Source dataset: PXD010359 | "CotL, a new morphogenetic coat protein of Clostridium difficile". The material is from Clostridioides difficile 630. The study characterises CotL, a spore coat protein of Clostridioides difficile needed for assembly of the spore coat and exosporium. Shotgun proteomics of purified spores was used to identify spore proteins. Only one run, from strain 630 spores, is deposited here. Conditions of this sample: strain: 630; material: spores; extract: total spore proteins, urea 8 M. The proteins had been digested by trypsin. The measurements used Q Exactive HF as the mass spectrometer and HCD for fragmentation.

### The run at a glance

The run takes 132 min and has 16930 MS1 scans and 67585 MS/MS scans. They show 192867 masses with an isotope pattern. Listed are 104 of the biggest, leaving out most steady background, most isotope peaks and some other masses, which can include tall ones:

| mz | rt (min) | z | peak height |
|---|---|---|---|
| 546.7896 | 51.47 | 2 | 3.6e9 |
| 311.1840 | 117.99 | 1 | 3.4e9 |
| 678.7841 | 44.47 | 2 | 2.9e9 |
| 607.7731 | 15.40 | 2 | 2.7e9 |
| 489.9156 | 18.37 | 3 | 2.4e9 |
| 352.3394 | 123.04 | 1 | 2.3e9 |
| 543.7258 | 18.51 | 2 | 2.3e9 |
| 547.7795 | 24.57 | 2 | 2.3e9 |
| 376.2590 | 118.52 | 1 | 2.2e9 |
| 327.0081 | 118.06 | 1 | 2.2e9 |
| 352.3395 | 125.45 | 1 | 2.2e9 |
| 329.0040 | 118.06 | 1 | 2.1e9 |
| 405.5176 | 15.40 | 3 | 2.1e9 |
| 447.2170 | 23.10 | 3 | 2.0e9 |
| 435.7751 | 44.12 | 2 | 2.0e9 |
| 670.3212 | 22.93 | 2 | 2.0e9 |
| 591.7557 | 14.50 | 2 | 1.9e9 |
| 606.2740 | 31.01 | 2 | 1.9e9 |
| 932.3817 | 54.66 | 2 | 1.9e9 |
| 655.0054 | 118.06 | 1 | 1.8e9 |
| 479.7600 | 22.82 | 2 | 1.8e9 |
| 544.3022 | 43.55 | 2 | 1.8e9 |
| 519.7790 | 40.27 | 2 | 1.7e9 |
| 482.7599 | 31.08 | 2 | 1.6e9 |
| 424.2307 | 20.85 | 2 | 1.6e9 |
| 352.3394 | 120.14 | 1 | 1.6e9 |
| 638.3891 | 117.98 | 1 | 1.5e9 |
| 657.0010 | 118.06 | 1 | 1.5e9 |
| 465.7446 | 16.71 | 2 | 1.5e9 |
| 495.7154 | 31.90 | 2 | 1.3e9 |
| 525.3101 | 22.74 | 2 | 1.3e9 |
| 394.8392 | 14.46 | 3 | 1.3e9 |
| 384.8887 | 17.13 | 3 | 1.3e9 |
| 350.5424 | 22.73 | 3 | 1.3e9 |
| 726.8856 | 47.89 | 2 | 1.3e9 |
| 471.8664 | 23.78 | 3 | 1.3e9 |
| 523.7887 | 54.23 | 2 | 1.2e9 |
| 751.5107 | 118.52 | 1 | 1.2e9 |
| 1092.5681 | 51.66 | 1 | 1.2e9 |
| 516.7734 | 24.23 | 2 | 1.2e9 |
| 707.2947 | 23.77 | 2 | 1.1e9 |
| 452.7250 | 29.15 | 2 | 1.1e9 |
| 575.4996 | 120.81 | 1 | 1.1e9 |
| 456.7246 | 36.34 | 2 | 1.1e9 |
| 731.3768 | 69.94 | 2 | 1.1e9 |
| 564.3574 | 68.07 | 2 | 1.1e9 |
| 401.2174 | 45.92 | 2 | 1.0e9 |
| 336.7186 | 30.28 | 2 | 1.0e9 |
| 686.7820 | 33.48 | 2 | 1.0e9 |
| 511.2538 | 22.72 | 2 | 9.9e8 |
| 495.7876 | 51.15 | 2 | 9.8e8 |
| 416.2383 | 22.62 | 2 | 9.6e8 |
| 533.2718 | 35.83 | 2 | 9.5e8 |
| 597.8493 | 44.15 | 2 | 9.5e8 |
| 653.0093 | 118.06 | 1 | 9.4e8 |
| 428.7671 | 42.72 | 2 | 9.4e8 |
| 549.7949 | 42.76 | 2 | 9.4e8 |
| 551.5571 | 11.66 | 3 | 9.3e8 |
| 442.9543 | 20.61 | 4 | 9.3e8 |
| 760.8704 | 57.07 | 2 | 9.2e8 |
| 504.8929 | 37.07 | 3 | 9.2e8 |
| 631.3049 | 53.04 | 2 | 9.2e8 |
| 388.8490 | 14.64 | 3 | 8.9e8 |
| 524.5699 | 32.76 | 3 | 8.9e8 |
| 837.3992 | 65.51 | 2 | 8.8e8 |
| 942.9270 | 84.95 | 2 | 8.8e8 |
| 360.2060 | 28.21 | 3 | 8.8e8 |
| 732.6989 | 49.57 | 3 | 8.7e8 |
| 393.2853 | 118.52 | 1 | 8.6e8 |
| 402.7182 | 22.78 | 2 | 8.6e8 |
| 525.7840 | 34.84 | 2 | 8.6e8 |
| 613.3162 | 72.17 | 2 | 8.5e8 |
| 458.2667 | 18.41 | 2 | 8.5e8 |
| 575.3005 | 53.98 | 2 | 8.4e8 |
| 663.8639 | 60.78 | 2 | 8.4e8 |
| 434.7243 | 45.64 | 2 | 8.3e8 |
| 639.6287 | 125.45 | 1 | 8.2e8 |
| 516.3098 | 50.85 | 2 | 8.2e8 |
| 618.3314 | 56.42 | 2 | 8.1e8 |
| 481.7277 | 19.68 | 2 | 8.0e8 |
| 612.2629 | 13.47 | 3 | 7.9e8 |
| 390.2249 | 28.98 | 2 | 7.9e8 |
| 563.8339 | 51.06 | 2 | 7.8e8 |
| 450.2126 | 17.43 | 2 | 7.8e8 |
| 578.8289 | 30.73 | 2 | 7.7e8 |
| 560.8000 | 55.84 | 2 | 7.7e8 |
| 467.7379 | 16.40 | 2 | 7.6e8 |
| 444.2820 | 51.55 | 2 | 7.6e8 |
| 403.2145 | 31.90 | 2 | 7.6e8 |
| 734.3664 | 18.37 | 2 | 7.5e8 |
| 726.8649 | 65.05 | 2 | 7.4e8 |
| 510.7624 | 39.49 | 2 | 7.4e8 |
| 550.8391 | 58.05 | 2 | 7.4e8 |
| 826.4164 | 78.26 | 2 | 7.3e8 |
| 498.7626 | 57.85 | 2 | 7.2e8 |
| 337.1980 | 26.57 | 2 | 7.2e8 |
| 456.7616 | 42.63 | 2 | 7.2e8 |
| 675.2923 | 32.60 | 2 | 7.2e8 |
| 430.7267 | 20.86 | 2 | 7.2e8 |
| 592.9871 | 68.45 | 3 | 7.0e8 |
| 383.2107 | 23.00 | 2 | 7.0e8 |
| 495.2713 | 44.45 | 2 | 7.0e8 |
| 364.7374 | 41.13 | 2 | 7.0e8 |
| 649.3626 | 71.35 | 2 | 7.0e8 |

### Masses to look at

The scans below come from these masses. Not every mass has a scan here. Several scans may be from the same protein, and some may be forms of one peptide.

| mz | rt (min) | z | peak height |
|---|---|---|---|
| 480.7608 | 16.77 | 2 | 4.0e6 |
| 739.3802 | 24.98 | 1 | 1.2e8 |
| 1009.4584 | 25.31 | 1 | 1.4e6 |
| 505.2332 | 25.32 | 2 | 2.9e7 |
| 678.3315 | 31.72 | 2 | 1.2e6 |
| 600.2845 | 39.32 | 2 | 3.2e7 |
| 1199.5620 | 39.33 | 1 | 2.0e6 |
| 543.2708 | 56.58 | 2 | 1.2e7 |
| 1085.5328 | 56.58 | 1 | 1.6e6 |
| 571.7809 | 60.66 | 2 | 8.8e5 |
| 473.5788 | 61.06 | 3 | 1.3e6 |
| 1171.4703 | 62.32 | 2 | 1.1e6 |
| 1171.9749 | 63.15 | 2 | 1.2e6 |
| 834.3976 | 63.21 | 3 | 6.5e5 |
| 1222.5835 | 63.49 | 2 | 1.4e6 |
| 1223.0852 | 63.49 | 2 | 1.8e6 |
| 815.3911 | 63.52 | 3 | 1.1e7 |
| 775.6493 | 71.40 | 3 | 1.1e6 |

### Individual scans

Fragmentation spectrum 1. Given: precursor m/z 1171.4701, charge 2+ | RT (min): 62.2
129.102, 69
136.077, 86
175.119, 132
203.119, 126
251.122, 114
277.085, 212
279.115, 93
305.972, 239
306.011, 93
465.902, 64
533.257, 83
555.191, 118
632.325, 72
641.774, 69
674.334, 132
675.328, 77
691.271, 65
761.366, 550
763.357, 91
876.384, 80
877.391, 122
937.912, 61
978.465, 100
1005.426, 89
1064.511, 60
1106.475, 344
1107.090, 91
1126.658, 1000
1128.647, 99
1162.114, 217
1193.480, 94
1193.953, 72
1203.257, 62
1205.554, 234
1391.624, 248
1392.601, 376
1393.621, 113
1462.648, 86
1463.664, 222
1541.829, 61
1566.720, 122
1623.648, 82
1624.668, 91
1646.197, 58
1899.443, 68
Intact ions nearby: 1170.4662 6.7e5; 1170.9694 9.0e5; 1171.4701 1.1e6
Candidate sequences: {"FMEM[Oxidation]YC[Carbamidomethyl]AGEVTEDSPEC[Carbamidomethyl]LR with an M+2 precursor": "probable"}
From: Proline iminopeptidase (pip, Q184M8)
Interpreted peaks:
y6	761.366
y9	1106.475
y12	1391.624
y10	1205.554
y13 iso1	1463.664
y5	674.334
y1	175.119
y7 iso1	877.391
b4	555.191
a2	251.122
b2	279.115
y8	1005.426
immonium Y	136.077
y13	1462.648
y7	876.384

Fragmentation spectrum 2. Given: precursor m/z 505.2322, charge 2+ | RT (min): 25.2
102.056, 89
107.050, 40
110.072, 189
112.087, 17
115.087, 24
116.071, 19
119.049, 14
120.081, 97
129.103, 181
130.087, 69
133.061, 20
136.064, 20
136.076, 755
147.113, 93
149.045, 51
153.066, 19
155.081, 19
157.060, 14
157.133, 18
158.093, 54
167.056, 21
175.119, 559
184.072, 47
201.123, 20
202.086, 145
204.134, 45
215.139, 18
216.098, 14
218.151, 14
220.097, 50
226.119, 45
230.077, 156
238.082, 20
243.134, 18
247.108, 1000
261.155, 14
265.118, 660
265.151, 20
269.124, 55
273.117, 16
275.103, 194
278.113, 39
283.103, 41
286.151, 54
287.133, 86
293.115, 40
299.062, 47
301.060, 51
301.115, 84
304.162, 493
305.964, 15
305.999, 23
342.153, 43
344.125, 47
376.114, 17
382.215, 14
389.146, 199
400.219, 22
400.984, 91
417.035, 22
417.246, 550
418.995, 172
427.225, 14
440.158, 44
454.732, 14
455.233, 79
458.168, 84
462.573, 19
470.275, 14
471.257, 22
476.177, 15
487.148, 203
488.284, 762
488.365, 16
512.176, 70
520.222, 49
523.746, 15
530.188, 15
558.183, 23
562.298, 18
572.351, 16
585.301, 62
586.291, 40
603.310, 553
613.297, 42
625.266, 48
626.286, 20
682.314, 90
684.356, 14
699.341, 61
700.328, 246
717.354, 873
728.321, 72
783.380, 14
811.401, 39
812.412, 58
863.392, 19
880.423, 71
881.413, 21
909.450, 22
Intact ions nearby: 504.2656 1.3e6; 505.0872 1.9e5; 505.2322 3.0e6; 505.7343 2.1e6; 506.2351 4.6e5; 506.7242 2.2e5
Candidate sequences: {"EYNDALER": "confident"}
From: Proline iminopeptidase (pip, Q184M8)
Interpreted peaks:
y6	717.354
y4	488.284
immonium Y	136.076
a2	265.118
y1	175.119
y5	603.310
y3	417.246
y2	304.162
y6-NH3	700.328
b3-H2O	389.146
b2-H2O	275.103
internal-ND	230.077
a1	102.056
y2-NH3	287.133
internal-NDA	301.115
y7	880.423
y5-H2O	585.301
y6-H2O	699.341
y1-NH3	158.093
y2-H2O	286.151
b2	293.115
internal-YN	278.113
y3-NH3	400.219
y4-NH3	471.257
y7-NH3	863.392
internal-LE-CO	215.139
internal-LE	243.134
immonium R-NH3	112.087
y4-H2O	470.275

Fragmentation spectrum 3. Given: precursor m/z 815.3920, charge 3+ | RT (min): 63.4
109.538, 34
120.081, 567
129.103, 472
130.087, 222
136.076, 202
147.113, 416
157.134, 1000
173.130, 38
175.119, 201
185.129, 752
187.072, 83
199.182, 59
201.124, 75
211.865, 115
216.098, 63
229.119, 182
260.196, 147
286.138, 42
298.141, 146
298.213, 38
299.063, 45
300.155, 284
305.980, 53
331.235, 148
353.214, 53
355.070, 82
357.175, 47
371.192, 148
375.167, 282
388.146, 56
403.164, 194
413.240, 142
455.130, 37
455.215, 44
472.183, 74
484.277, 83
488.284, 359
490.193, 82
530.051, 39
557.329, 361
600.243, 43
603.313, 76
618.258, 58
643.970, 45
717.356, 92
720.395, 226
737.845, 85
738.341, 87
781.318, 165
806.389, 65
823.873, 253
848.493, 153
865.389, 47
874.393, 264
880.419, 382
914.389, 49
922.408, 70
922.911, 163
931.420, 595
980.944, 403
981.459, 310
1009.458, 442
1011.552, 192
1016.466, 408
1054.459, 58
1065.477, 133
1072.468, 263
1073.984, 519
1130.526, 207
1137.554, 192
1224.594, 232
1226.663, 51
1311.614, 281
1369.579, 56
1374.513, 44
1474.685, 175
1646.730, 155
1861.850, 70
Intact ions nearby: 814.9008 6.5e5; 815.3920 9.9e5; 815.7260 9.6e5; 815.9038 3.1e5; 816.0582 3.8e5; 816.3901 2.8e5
Relative to scan 2, the neutral mass is about 1434.70 Da heavier. The peaks in common include that scan's y1, y4, y5, y6 and y7.
Candidate sequences: {"ALLDAVNTGDYSSKEYNDALER": "confident"}
From: Proline iminopeptidase (pip, Q184M8)
Interpreted peaks:
a2	157.134
b2	185.129
y16++	931.420
y19++	1073.984
y8	1009.458
y18++	1016.466
y17++	980.944
y7	880.419
y4	488.284
internal-LDA	300.155
y11	1311.614
y15++	874.393
y14++	823.873
y10	1224.594
y20++	1130.526
immonium Y	136.076
y1	175.119
y9	1137.554
internal-LD	229.119
y12	1474.685
y16-NH3++	922.911
y14	1646.730
b4	413.240
y19-NH3++	1065.477
y6	717.356
y12++ iso1	738.341
y12++	737.845
internal-DA	187.072
b5	484.277
y5	603.313
internal-LD-CO	201.124
y16-H2O++	922.408
internal-NT	216.098
internal-NTGD	388.146
y15-H2O++	865.389
internal-DAV	286.138
b3	298.213

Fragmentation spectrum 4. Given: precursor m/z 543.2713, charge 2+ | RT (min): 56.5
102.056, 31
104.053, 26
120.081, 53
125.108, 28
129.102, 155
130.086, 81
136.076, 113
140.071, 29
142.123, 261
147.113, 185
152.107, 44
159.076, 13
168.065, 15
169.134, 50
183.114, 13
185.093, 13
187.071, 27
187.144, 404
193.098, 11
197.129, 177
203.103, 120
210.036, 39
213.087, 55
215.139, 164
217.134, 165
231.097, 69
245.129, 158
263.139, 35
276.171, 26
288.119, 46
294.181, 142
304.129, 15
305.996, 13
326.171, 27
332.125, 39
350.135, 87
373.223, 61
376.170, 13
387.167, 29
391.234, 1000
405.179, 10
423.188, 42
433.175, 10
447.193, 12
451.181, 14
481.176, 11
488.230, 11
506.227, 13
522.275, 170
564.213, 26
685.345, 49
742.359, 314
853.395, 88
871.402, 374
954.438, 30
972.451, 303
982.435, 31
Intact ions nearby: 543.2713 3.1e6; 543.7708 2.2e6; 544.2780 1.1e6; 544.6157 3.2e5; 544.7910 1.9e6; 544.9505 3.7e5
Candidate sequences: {"ITEGYMPFK": "confident"}
From: Proline iminopeptidase (pip, Q184M8)
Interpreted peaks:
y3	391.234
a2	187.144
y7	871.402
y6	742.359
y8	972.451
y1	147.113
b2-H2O	197.129
y4	522.275
internal-PF-CO	217.134
b2	215.139
internal-PF	245.129
y1-H2O	129.102
y2	294.181
internal-TE-CO	203.103
immonium Y	136.076
y7-H2O	853.395
internal-EGY	350.135
y1-NH3	130.086
internal-TE	231.097
y3-H2O	373.223
internal-TE-H2O	213.087
immonium F	120.081
internal-TEG	288.119
internal-EGY-H2O	332.125
immonium E	102.056
y8-H2O	954.438
b3-H2O	326.171
internal-EG	187.071
immonium M	104.053
y2-H2O	276.171
internal-TEGY	451.181
internal-EG-CO	159.076
internal-MPF	376.170
internal-EGYM	481.176

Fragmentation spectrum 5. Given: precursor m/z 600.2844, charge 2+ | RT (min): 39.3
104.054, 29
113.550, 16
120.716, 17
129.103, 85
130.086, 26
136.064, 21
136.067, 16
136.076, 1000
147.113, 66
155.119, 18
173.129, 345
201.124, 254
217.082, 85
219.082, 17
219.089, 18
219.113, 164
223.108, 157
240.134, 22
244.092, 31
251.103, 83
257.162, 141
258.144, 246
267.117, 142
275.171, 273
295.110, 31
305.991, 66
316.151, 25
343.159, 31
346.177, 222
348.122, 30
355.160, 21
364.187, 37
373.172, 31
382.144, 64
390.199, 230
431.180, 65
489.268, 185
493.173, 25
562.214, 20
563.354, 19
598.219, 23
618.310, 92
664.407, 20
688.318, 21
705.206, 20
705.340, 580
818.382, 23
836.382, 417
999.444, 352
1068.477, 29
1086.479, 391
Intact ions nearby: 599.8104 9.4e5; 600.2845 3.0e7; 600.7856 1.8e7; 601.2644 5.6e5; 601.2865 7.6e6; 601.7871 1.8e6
Candidate sequences: {"ISYMSEVDQK": "confident"}
From: Proline iminopeptidase (pip, Q184M8)
Interpreted peaks:
immonium Y	136.076
y6	705.340
y7	836.382
y9	1086.479
y8	999.444
a2	173.129
y2	275.171
b2	201.124
y2-NH3	258.144
y3	390.199
b3-H2O	346.177
y4	489.268
internal-SY-CO	223.108
internal-YM-CO	267.117
y2-H2O	257.162
y5	618.310
internal-SE	217.082
y1-H2O	129.103
internal-SY	251.103
y1	147.113
internal-SEVD	431.180
internal-SYM	382.144
b3	364.187
internal-DQ	244.092
y3-NH3	373.172
internal-VDQ	343.159
internal-YM	295.110
internal-MSE	348.122
immonium M	104.054
y9-H2O	1068.477
y1-NH3	130.086
internal-SEV	316.151
y6-NH3	688.318
internal-MS	219.082

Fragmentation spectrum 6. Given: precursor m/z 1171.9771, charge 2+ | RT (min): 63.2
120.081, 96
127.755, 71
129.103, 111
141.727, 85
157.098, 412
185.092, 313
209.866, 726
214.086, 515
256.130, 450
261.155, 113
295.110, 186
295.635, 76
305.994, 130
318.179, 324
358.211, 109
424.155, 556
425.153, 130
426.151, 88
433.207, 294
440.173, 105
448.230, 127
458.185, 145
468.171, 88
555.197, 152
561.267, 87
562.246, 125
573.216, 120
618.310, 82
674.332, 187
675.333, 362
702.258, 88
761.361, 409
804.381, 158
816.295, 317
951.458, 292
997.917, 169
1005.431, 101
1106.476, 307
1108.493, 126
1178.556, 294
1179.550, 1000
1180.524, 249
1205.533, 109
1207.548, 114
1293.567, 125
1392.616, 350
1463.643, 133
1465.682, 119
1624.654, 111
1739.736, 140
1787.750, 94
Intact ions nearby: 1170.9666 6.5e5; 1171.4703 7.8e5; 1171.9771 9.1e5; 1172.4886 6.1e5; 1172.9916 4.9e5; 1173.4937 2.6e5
Candidate sequences: {"FM[Oxidation]EMYC[Carbamidomethyl]AGEVTEDSPEC[Carbamidomethyl]LR with an M+3 precursor": "confident"}
From: Proline iminopeptidase (pip, Q184M8)
Interpreted peaks:
b3	424.155
y6	761.361
y5 iso1	675.333
y9	1106.476
y5	674.332
b2	295.110
b4	555.197
y3	448.230
y10	1205.533
y8	1005.431
immonium F	120.081

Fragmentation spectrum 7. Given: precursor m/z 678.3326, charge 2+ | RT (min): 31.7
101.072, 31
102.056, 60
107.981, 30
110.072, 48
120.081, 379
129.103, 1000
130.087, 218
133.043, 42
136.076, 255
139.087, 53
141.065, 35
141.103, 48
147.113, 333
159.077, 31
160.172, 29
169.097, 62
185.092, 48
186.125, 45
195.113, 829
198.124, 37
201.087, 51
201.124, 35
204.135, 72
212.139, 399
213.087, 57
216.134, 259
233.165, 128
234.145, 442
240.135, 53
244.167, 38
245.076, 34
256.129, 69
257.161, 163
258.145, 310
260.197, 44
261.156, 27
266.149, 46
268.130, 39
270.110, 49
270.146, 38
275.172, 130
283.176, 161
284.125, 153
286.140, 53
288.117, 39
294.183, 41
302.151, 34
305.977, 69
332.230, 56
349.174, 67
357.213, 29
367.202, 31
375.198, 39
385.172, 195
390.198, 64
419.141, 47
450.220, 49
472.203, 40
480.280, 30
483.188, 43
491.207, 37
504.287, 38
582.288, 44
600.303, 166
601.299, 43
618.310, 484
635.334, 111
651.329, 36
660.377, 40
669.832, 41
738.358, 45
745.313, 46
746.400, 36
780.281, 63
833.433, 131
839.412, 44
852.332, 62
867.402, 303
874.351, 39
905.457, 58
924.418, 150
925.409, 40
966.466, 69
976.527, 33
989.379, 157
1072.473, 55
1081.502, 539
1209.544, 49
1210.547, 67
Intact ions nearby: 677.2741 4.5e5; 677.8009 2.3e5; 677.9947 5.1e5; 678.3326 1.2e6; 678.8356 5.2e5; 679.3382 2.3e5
Compared with scan 5, the neutral mass is about 156.10 Da heavier. Shared peaks include scan 5's y1, y2, y3 and y5.
Candidate sequences: {"RISYMSEVDQK": "confident"}
From: Proline iminopeptidase (pip, Q184M8)
Interpreted peaks:
y1-H2O	129.103
b9	1081.502
y5	618.310
y1	147.113
y2-NH3	258.145
b7	867.402
immonium Y	136.076
y1-NH3	130.087
y5-H2O	600.303
y2-H2O	257.161
y2	275.172
b8	966.466
b10 iso1	1210.547
y3	390.198
immonium E	102.056
b10	1209.544
b6	738.358
a7	839.412
internal-EVDQ	472.203
b5	651.329
immonium Q	101.072

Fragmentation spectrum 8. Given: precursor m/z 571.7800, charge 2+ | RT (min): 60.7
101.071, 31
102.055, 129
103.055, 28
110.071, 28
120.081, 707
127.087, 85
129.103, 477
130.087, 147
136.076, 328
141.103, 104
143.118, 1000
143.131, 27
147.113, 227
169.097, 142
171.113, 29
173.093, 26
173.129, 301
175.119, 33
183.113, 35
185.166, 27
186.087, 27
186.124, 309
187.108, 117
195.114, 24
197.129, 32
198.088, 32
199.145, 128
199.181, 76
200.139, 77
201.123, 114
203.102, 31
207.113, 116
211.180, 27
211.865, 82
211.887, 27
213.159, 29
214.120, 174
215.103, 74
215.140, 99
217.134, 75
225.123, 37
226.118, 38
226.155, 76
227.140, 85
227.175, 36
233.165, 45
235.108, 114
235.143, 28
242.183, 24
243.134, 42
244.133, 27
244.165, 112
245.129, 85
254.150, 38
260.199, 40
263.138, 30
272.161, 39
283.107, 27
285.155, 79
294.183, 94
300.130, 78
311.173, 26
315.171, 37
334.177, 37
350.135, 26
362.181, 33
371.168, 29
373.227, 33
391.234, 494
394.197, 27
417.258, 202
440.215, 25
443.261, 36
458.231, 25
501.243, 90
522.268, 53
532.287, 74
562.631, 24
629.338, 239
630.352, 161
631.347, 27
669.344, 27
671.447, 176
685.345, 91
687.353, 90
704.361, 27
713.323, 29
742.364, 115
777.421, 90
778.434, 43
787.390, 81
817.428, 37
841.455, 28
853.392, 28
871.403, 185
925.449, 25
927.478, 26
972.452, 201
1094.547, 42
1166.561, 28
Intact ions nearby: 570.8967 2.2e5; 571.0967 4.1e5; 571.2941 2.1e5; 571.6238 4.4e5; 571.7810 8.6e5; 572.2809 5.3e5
Compared with scan 4, the neutral mass is about 57.02 Da heavier. Recurring here: scan 4's y1, y2, y3, y4, y6, y7 and y8. Moved by the same mass: scan 4's b2 to 272.161.
Candidate sequences: {"[Carbamidomethyl]-ITEGYMPFK": "probable"}
From: Proline iminopeptidase (pip, Q184M8)
Interpreted peaks:
a1	143.118
immonium F	120.081
y3	391.234
y1-H2O	129.103
immonium Y	136.076
y1	147.113
y8	972.452
y7	871.403
y1-NH3	130.087
immonium E	102.055
y6	742.364
a2	244.165
y2	294.183
y5	685.345
internal-PF	245.129
internal-PF-CO	217.134
y4	522.268
b2	272.161
b2-H2O	254.150
y3-H2O	373.227
b1	171.113
y7-H2O	853.392
internal-EGY	350.135
b4-H2O	440.215
b4	458.231

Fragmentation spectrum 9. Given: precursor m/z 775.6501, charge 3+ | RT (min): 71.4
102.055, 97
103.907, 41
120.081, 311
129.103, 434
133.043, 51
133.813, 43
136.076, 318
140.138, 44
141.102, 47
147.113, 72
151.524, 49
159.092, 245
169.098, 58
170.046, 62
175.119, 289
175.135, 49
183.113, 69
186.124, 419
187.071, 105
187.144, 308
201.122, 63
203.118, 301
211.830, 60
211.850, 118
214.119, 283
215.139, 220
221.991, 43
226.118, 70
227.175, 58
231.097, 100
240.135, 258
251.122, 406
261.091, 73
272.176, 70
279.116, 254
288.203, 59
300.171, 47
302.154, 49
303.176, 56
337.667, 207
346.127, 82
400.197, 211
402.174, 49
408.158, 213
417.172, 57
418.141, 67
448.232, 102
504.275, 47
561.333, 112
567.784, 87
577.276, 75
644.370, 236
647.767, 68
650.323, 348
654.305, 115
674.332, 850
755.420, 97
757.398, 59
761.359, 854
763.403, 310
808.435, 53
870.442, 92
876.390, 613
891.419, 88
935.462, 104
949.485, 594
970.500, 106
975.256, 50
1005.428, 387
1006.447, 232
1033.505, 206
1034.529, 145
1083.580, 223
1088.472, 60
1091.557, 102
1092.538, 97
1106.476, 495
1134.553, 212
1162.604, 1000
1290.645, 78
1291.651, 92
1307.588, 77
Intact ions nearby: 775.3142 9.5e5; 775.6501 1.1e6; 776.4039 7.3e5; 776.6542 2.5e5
Candidate sequences: {"FMEMYC[Carbamidomethyl]AGEVTEDSPEC[Carbamidomethyl]LR with an M+1 precursor": "confident"}
From: Proline iminopeptidase (pip, Q184M8)
Interpreted peaks:
y6	761.359
y5	674.332
y7	876.390
y9	1106.476
a2	251.122
y8	1005.428
immonium Y	136.076
immonium F	120.081
y1	175.119
b2	279.116
b3	408.158
y5++	337.667
y3	448.232
immonium E	102.055
internal-TED	346.127
y4	577.276
internal-C[Carbamidomethyl]AGE	418.141
y9-H2O	1088.472
y2	288.203
immonium C(cam)	133.043

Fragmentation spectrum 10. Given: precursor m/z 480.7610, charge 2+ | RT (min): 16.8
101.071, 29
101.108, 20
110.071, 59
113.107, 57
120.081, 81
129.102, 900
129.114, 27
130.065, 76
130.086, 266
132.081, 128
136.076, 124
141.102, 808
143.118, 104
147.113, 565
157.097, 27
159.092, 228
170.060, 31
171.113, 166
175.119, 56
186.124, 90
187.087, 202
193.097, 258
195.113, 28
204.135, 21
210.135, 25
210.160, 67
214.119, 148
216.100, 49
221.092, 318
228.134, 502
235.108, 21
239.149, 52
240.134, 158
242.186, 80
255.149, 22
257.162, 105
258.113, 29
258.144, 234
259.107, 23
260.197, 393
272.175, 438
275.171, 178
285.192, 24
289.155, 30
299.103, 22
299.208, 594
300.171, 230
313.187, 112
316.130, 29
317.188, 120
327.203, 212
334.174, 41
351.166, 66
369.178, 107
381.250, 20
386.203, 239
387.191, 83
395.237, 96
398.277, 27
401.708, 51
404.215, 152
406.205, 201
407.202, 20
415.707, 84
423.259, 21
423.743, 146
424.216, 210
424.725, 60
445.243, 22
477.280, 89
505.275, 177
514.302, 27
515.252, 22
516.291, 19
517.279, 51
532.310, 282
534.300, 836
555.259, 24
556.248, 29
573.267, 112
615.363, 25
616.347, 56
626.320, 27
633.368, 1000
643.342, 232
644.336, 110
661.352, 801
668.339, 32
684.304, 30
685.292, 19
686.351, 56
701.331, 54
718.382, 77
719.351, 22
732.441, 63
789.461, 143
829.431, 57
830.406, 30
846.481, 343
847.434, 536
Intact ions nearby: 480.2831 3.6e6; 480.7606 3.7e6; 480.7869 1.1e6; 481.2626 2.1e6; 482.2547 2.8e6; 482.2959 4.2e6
Candidate sequences: {"LWEKEQK": "confident"}
From: Proline iminopeptidase (pip, Q184M8)
Interpreted peaks:
y1-H2O	129.102
y5	661.352
y1	147.113
y6	847.434
a2	272.175
y4	532.310
y1-NH3	130.086
y3-H2O	386.203
y2-NH3	258.144
y5-H2O	643.342
b2	300.171
immonium W	159.092
y6++	424.216
y2	275.171
y3	404.215
internal-WEKE	573.267
y2-H2O	257.162
y6-NH3++	415.707
y3-NH3	387.191
b5	686.351
b5-H2O	668.339
y6-NH3	830.406
immonium Q	101.071
y4-H2O	514.302
immonium K	101.108

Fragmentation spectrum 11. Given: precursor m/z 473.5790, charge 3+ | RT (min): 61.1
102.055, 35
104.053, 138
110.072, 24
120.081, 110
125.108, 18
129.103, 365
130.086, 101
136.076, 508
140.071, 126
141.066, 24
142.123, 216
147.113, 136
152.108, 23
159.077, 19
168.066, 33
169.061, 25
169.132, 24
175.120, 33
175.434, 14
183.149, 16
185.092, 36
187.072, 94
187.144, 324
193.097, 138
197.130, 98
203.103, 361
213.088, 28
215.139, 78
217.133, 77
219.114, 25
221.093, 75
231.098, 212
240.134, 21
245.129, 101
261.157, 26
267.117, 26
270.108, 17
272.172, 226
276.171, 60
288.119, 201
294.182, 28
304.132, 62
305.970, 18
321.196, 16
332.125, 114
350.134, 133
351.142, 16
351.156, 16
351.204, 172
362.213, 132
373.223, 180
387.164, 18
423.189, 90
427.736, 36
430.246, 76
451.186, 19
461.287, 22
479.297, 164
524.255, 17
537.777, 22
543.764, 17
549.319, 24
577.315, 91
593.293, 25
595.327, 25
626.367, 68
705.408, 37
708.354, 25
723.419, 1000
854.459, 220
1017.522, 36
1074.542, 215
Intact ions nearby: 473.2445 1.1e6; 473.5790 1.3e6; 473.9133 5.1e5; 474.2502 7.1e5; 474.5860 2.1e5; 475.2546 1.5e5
Candidate sequences: {"ITEGYMPFKGFK with an M+1 precursor": "confident"}
From: Proline iminopeptidase (pip, Q184M8)
Interpreted peaks:
y6	723.419
immonium Y	136.076
y1-H2O	129.103
internal-TE-CO	203.103
a2	187.144
y7	854.459
y9	1074.542
internal-TE	231.098
internal-TEG	288.119
internal-PFK	373.223
y3	351.204
y4	479.297
immonium M	104.053
internal-GY-CO	193.097
y1	147.113
internal-EGY	350.134
y6++	362.213
internal-EGY-H2O	332.125
immonium F	120.081
internal-PF	245.129
y1-NH3	130.086
b2-H2O	197.130
internal-EG	187.072
internal-PFKGF	577.315
b2	215.139
internal-PF-CO	217.133
internal-PFKG	430.246
internal-GY	221.093
y5	626.367
y2-H2O	276.171
y8	1017.522
y7++	427.736
immonium E	102.055
y2	294.182
internal-TE-H2O	213.088
internal-EG-H2O	169.061
y10-H2O++	593.293
y4-H2O	461.287
y9++	537.777
internal-EG-CO	159.077
internal-TEGY	451.186
internal-TEG-H2O	270.108

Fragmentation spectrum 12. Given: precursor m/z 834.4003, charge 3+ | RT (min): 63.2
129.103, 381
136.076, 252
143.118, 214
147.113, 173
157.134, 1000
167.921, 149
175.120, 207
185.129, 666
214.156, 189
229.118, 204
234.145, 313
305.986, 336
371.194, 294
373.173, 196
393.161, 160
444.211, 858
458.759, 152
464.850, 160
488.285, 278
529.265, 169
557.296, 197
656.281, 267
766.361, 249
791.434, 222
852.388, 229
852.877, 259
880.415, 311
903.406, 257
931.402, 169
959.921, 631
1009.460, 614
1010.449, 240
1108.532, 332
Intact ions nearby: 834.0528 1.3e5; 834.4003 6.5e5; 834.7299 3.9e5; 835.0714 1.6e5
Candidate sequences: {"ALLDAVNTGDYSSK[Carbamidomethyl]EYNDALER": "unlikely"}
From: Proline iminopeptidase (pip, Q184M8), if the peptide is right
Interpreted peaks:
a2	157.134
b2	185.129
y16++	959.921
y8	1009.460
y7	880.415
y4	488.285
immonium Y	136.076
y12++	766.361
y14++	852.388
y1	175.120
internal-LD	229.118

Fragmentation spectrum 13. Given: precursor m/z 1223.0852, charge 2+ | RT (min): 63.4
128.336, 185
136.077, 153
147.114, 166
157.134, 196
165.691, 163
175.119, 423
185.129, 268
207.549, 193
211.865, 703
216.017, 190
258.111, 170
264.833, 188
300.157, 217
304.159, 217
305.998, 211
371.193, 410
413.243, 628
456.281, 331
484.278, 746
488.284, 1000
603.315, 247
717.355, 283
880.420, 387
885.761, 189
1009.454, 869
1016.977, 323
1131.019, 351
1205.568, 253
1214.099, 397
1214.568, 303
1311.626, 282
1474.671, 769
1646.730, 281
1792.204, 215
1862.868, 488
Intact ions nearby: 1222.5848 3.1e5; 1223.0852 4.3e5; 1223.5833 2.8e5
Candidate sequences: {"ALLDAVNTGDYSSKEYNDALER with an M+1 precursor": "probable", "ALLDAVN[Deamidated]TGDYSSKEYNDALER": "unlikely"}
The 1 Da shift has two readings: isotope or deamidation.
From: Proline iminopeptidase (pip, Q184M8)
Interpreted peaks (top candidate):
y4	488.284
y8	1009.454
y12	1474.671
b5	484.278
b4	413.243
y1	175.119
y7	880.420
a5	456.281
y6	717.355
y11	1311.626
y14	1646.730
b2	185.129
y5	603.315
y2	304.159
internal-LDA	300.157
a2	157.134
immonium Y	136.077

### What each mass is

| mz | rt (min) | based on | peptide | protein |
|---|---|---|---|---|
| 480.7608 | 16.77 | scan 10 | LWEKEQK | pip |
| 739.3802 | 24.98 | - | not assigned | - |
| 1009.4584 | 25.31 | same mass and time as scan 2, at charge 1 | EYNDALER | pip |
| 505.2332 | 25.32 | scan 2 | EYNDALER | pip |
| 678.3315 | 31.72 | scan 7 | RISYMSEVDQK | pip |
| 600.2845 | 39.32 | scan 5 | ISYMSEVDQK | pip |
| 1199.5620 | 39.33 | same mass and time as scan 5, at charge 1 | ISYMSEVDQK | pip |
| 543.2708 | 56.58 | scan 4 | ITEGYMPFK | pip |
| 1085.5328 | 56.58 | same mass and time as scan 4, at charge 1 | ITEGYMPFK | pip |
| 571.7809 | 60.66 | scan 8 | [Carbamidomethyl]-ITEGYMPFK | pip |
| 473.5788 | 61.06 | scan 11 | ITEGYMPFKGFK with an M+1 precursor | pip |
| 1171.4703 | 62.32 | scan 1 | FMEM[Oxidation]YC[Carbamidomethyl]AGEVTEDSPEC[Carbamidomethyl]LR with an M+2 precursor | pip |
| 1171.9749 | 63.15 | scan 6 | FM[Oxidation]EMYC[Carbamidomethyl]AGEVTEDSPEC[Carbamidomethyl]LR with an M+3 precursor | pip |
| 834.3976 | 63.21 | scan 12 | ALLDAVNTGDYSSK[Carbamidomethyl]EYNDALER (only a guess) | pip, if the peptide is right |
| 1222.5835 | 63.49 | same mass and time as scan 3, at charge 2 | ALLDAVNTGDYSSKEYNDALER | pip |
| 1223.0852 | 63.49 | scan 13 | ALLDAVNTGDYSSKEYNDALER with an M+1 precursor | pip |
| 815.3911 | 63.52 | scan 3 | ALLDAVNTGDYSSKEYNDALER | pip |
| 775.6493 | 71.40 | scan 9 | FMEMYC[Carbamidomethyl]AGEVTEDSPEC[Carbamidomethyl]LR with an M+1 precursor | pip |

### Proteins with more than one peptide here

- Scans 1, 2, 3, 4, 5, 6, 7, 8, 9, 10, 11 and 13: 8 peptides of Proline iminopeptidase (pip, Q184M8). These scans cover residues 3-14, 136-142 and 144-195 of its 293 residues. Scan 12 may belong here too.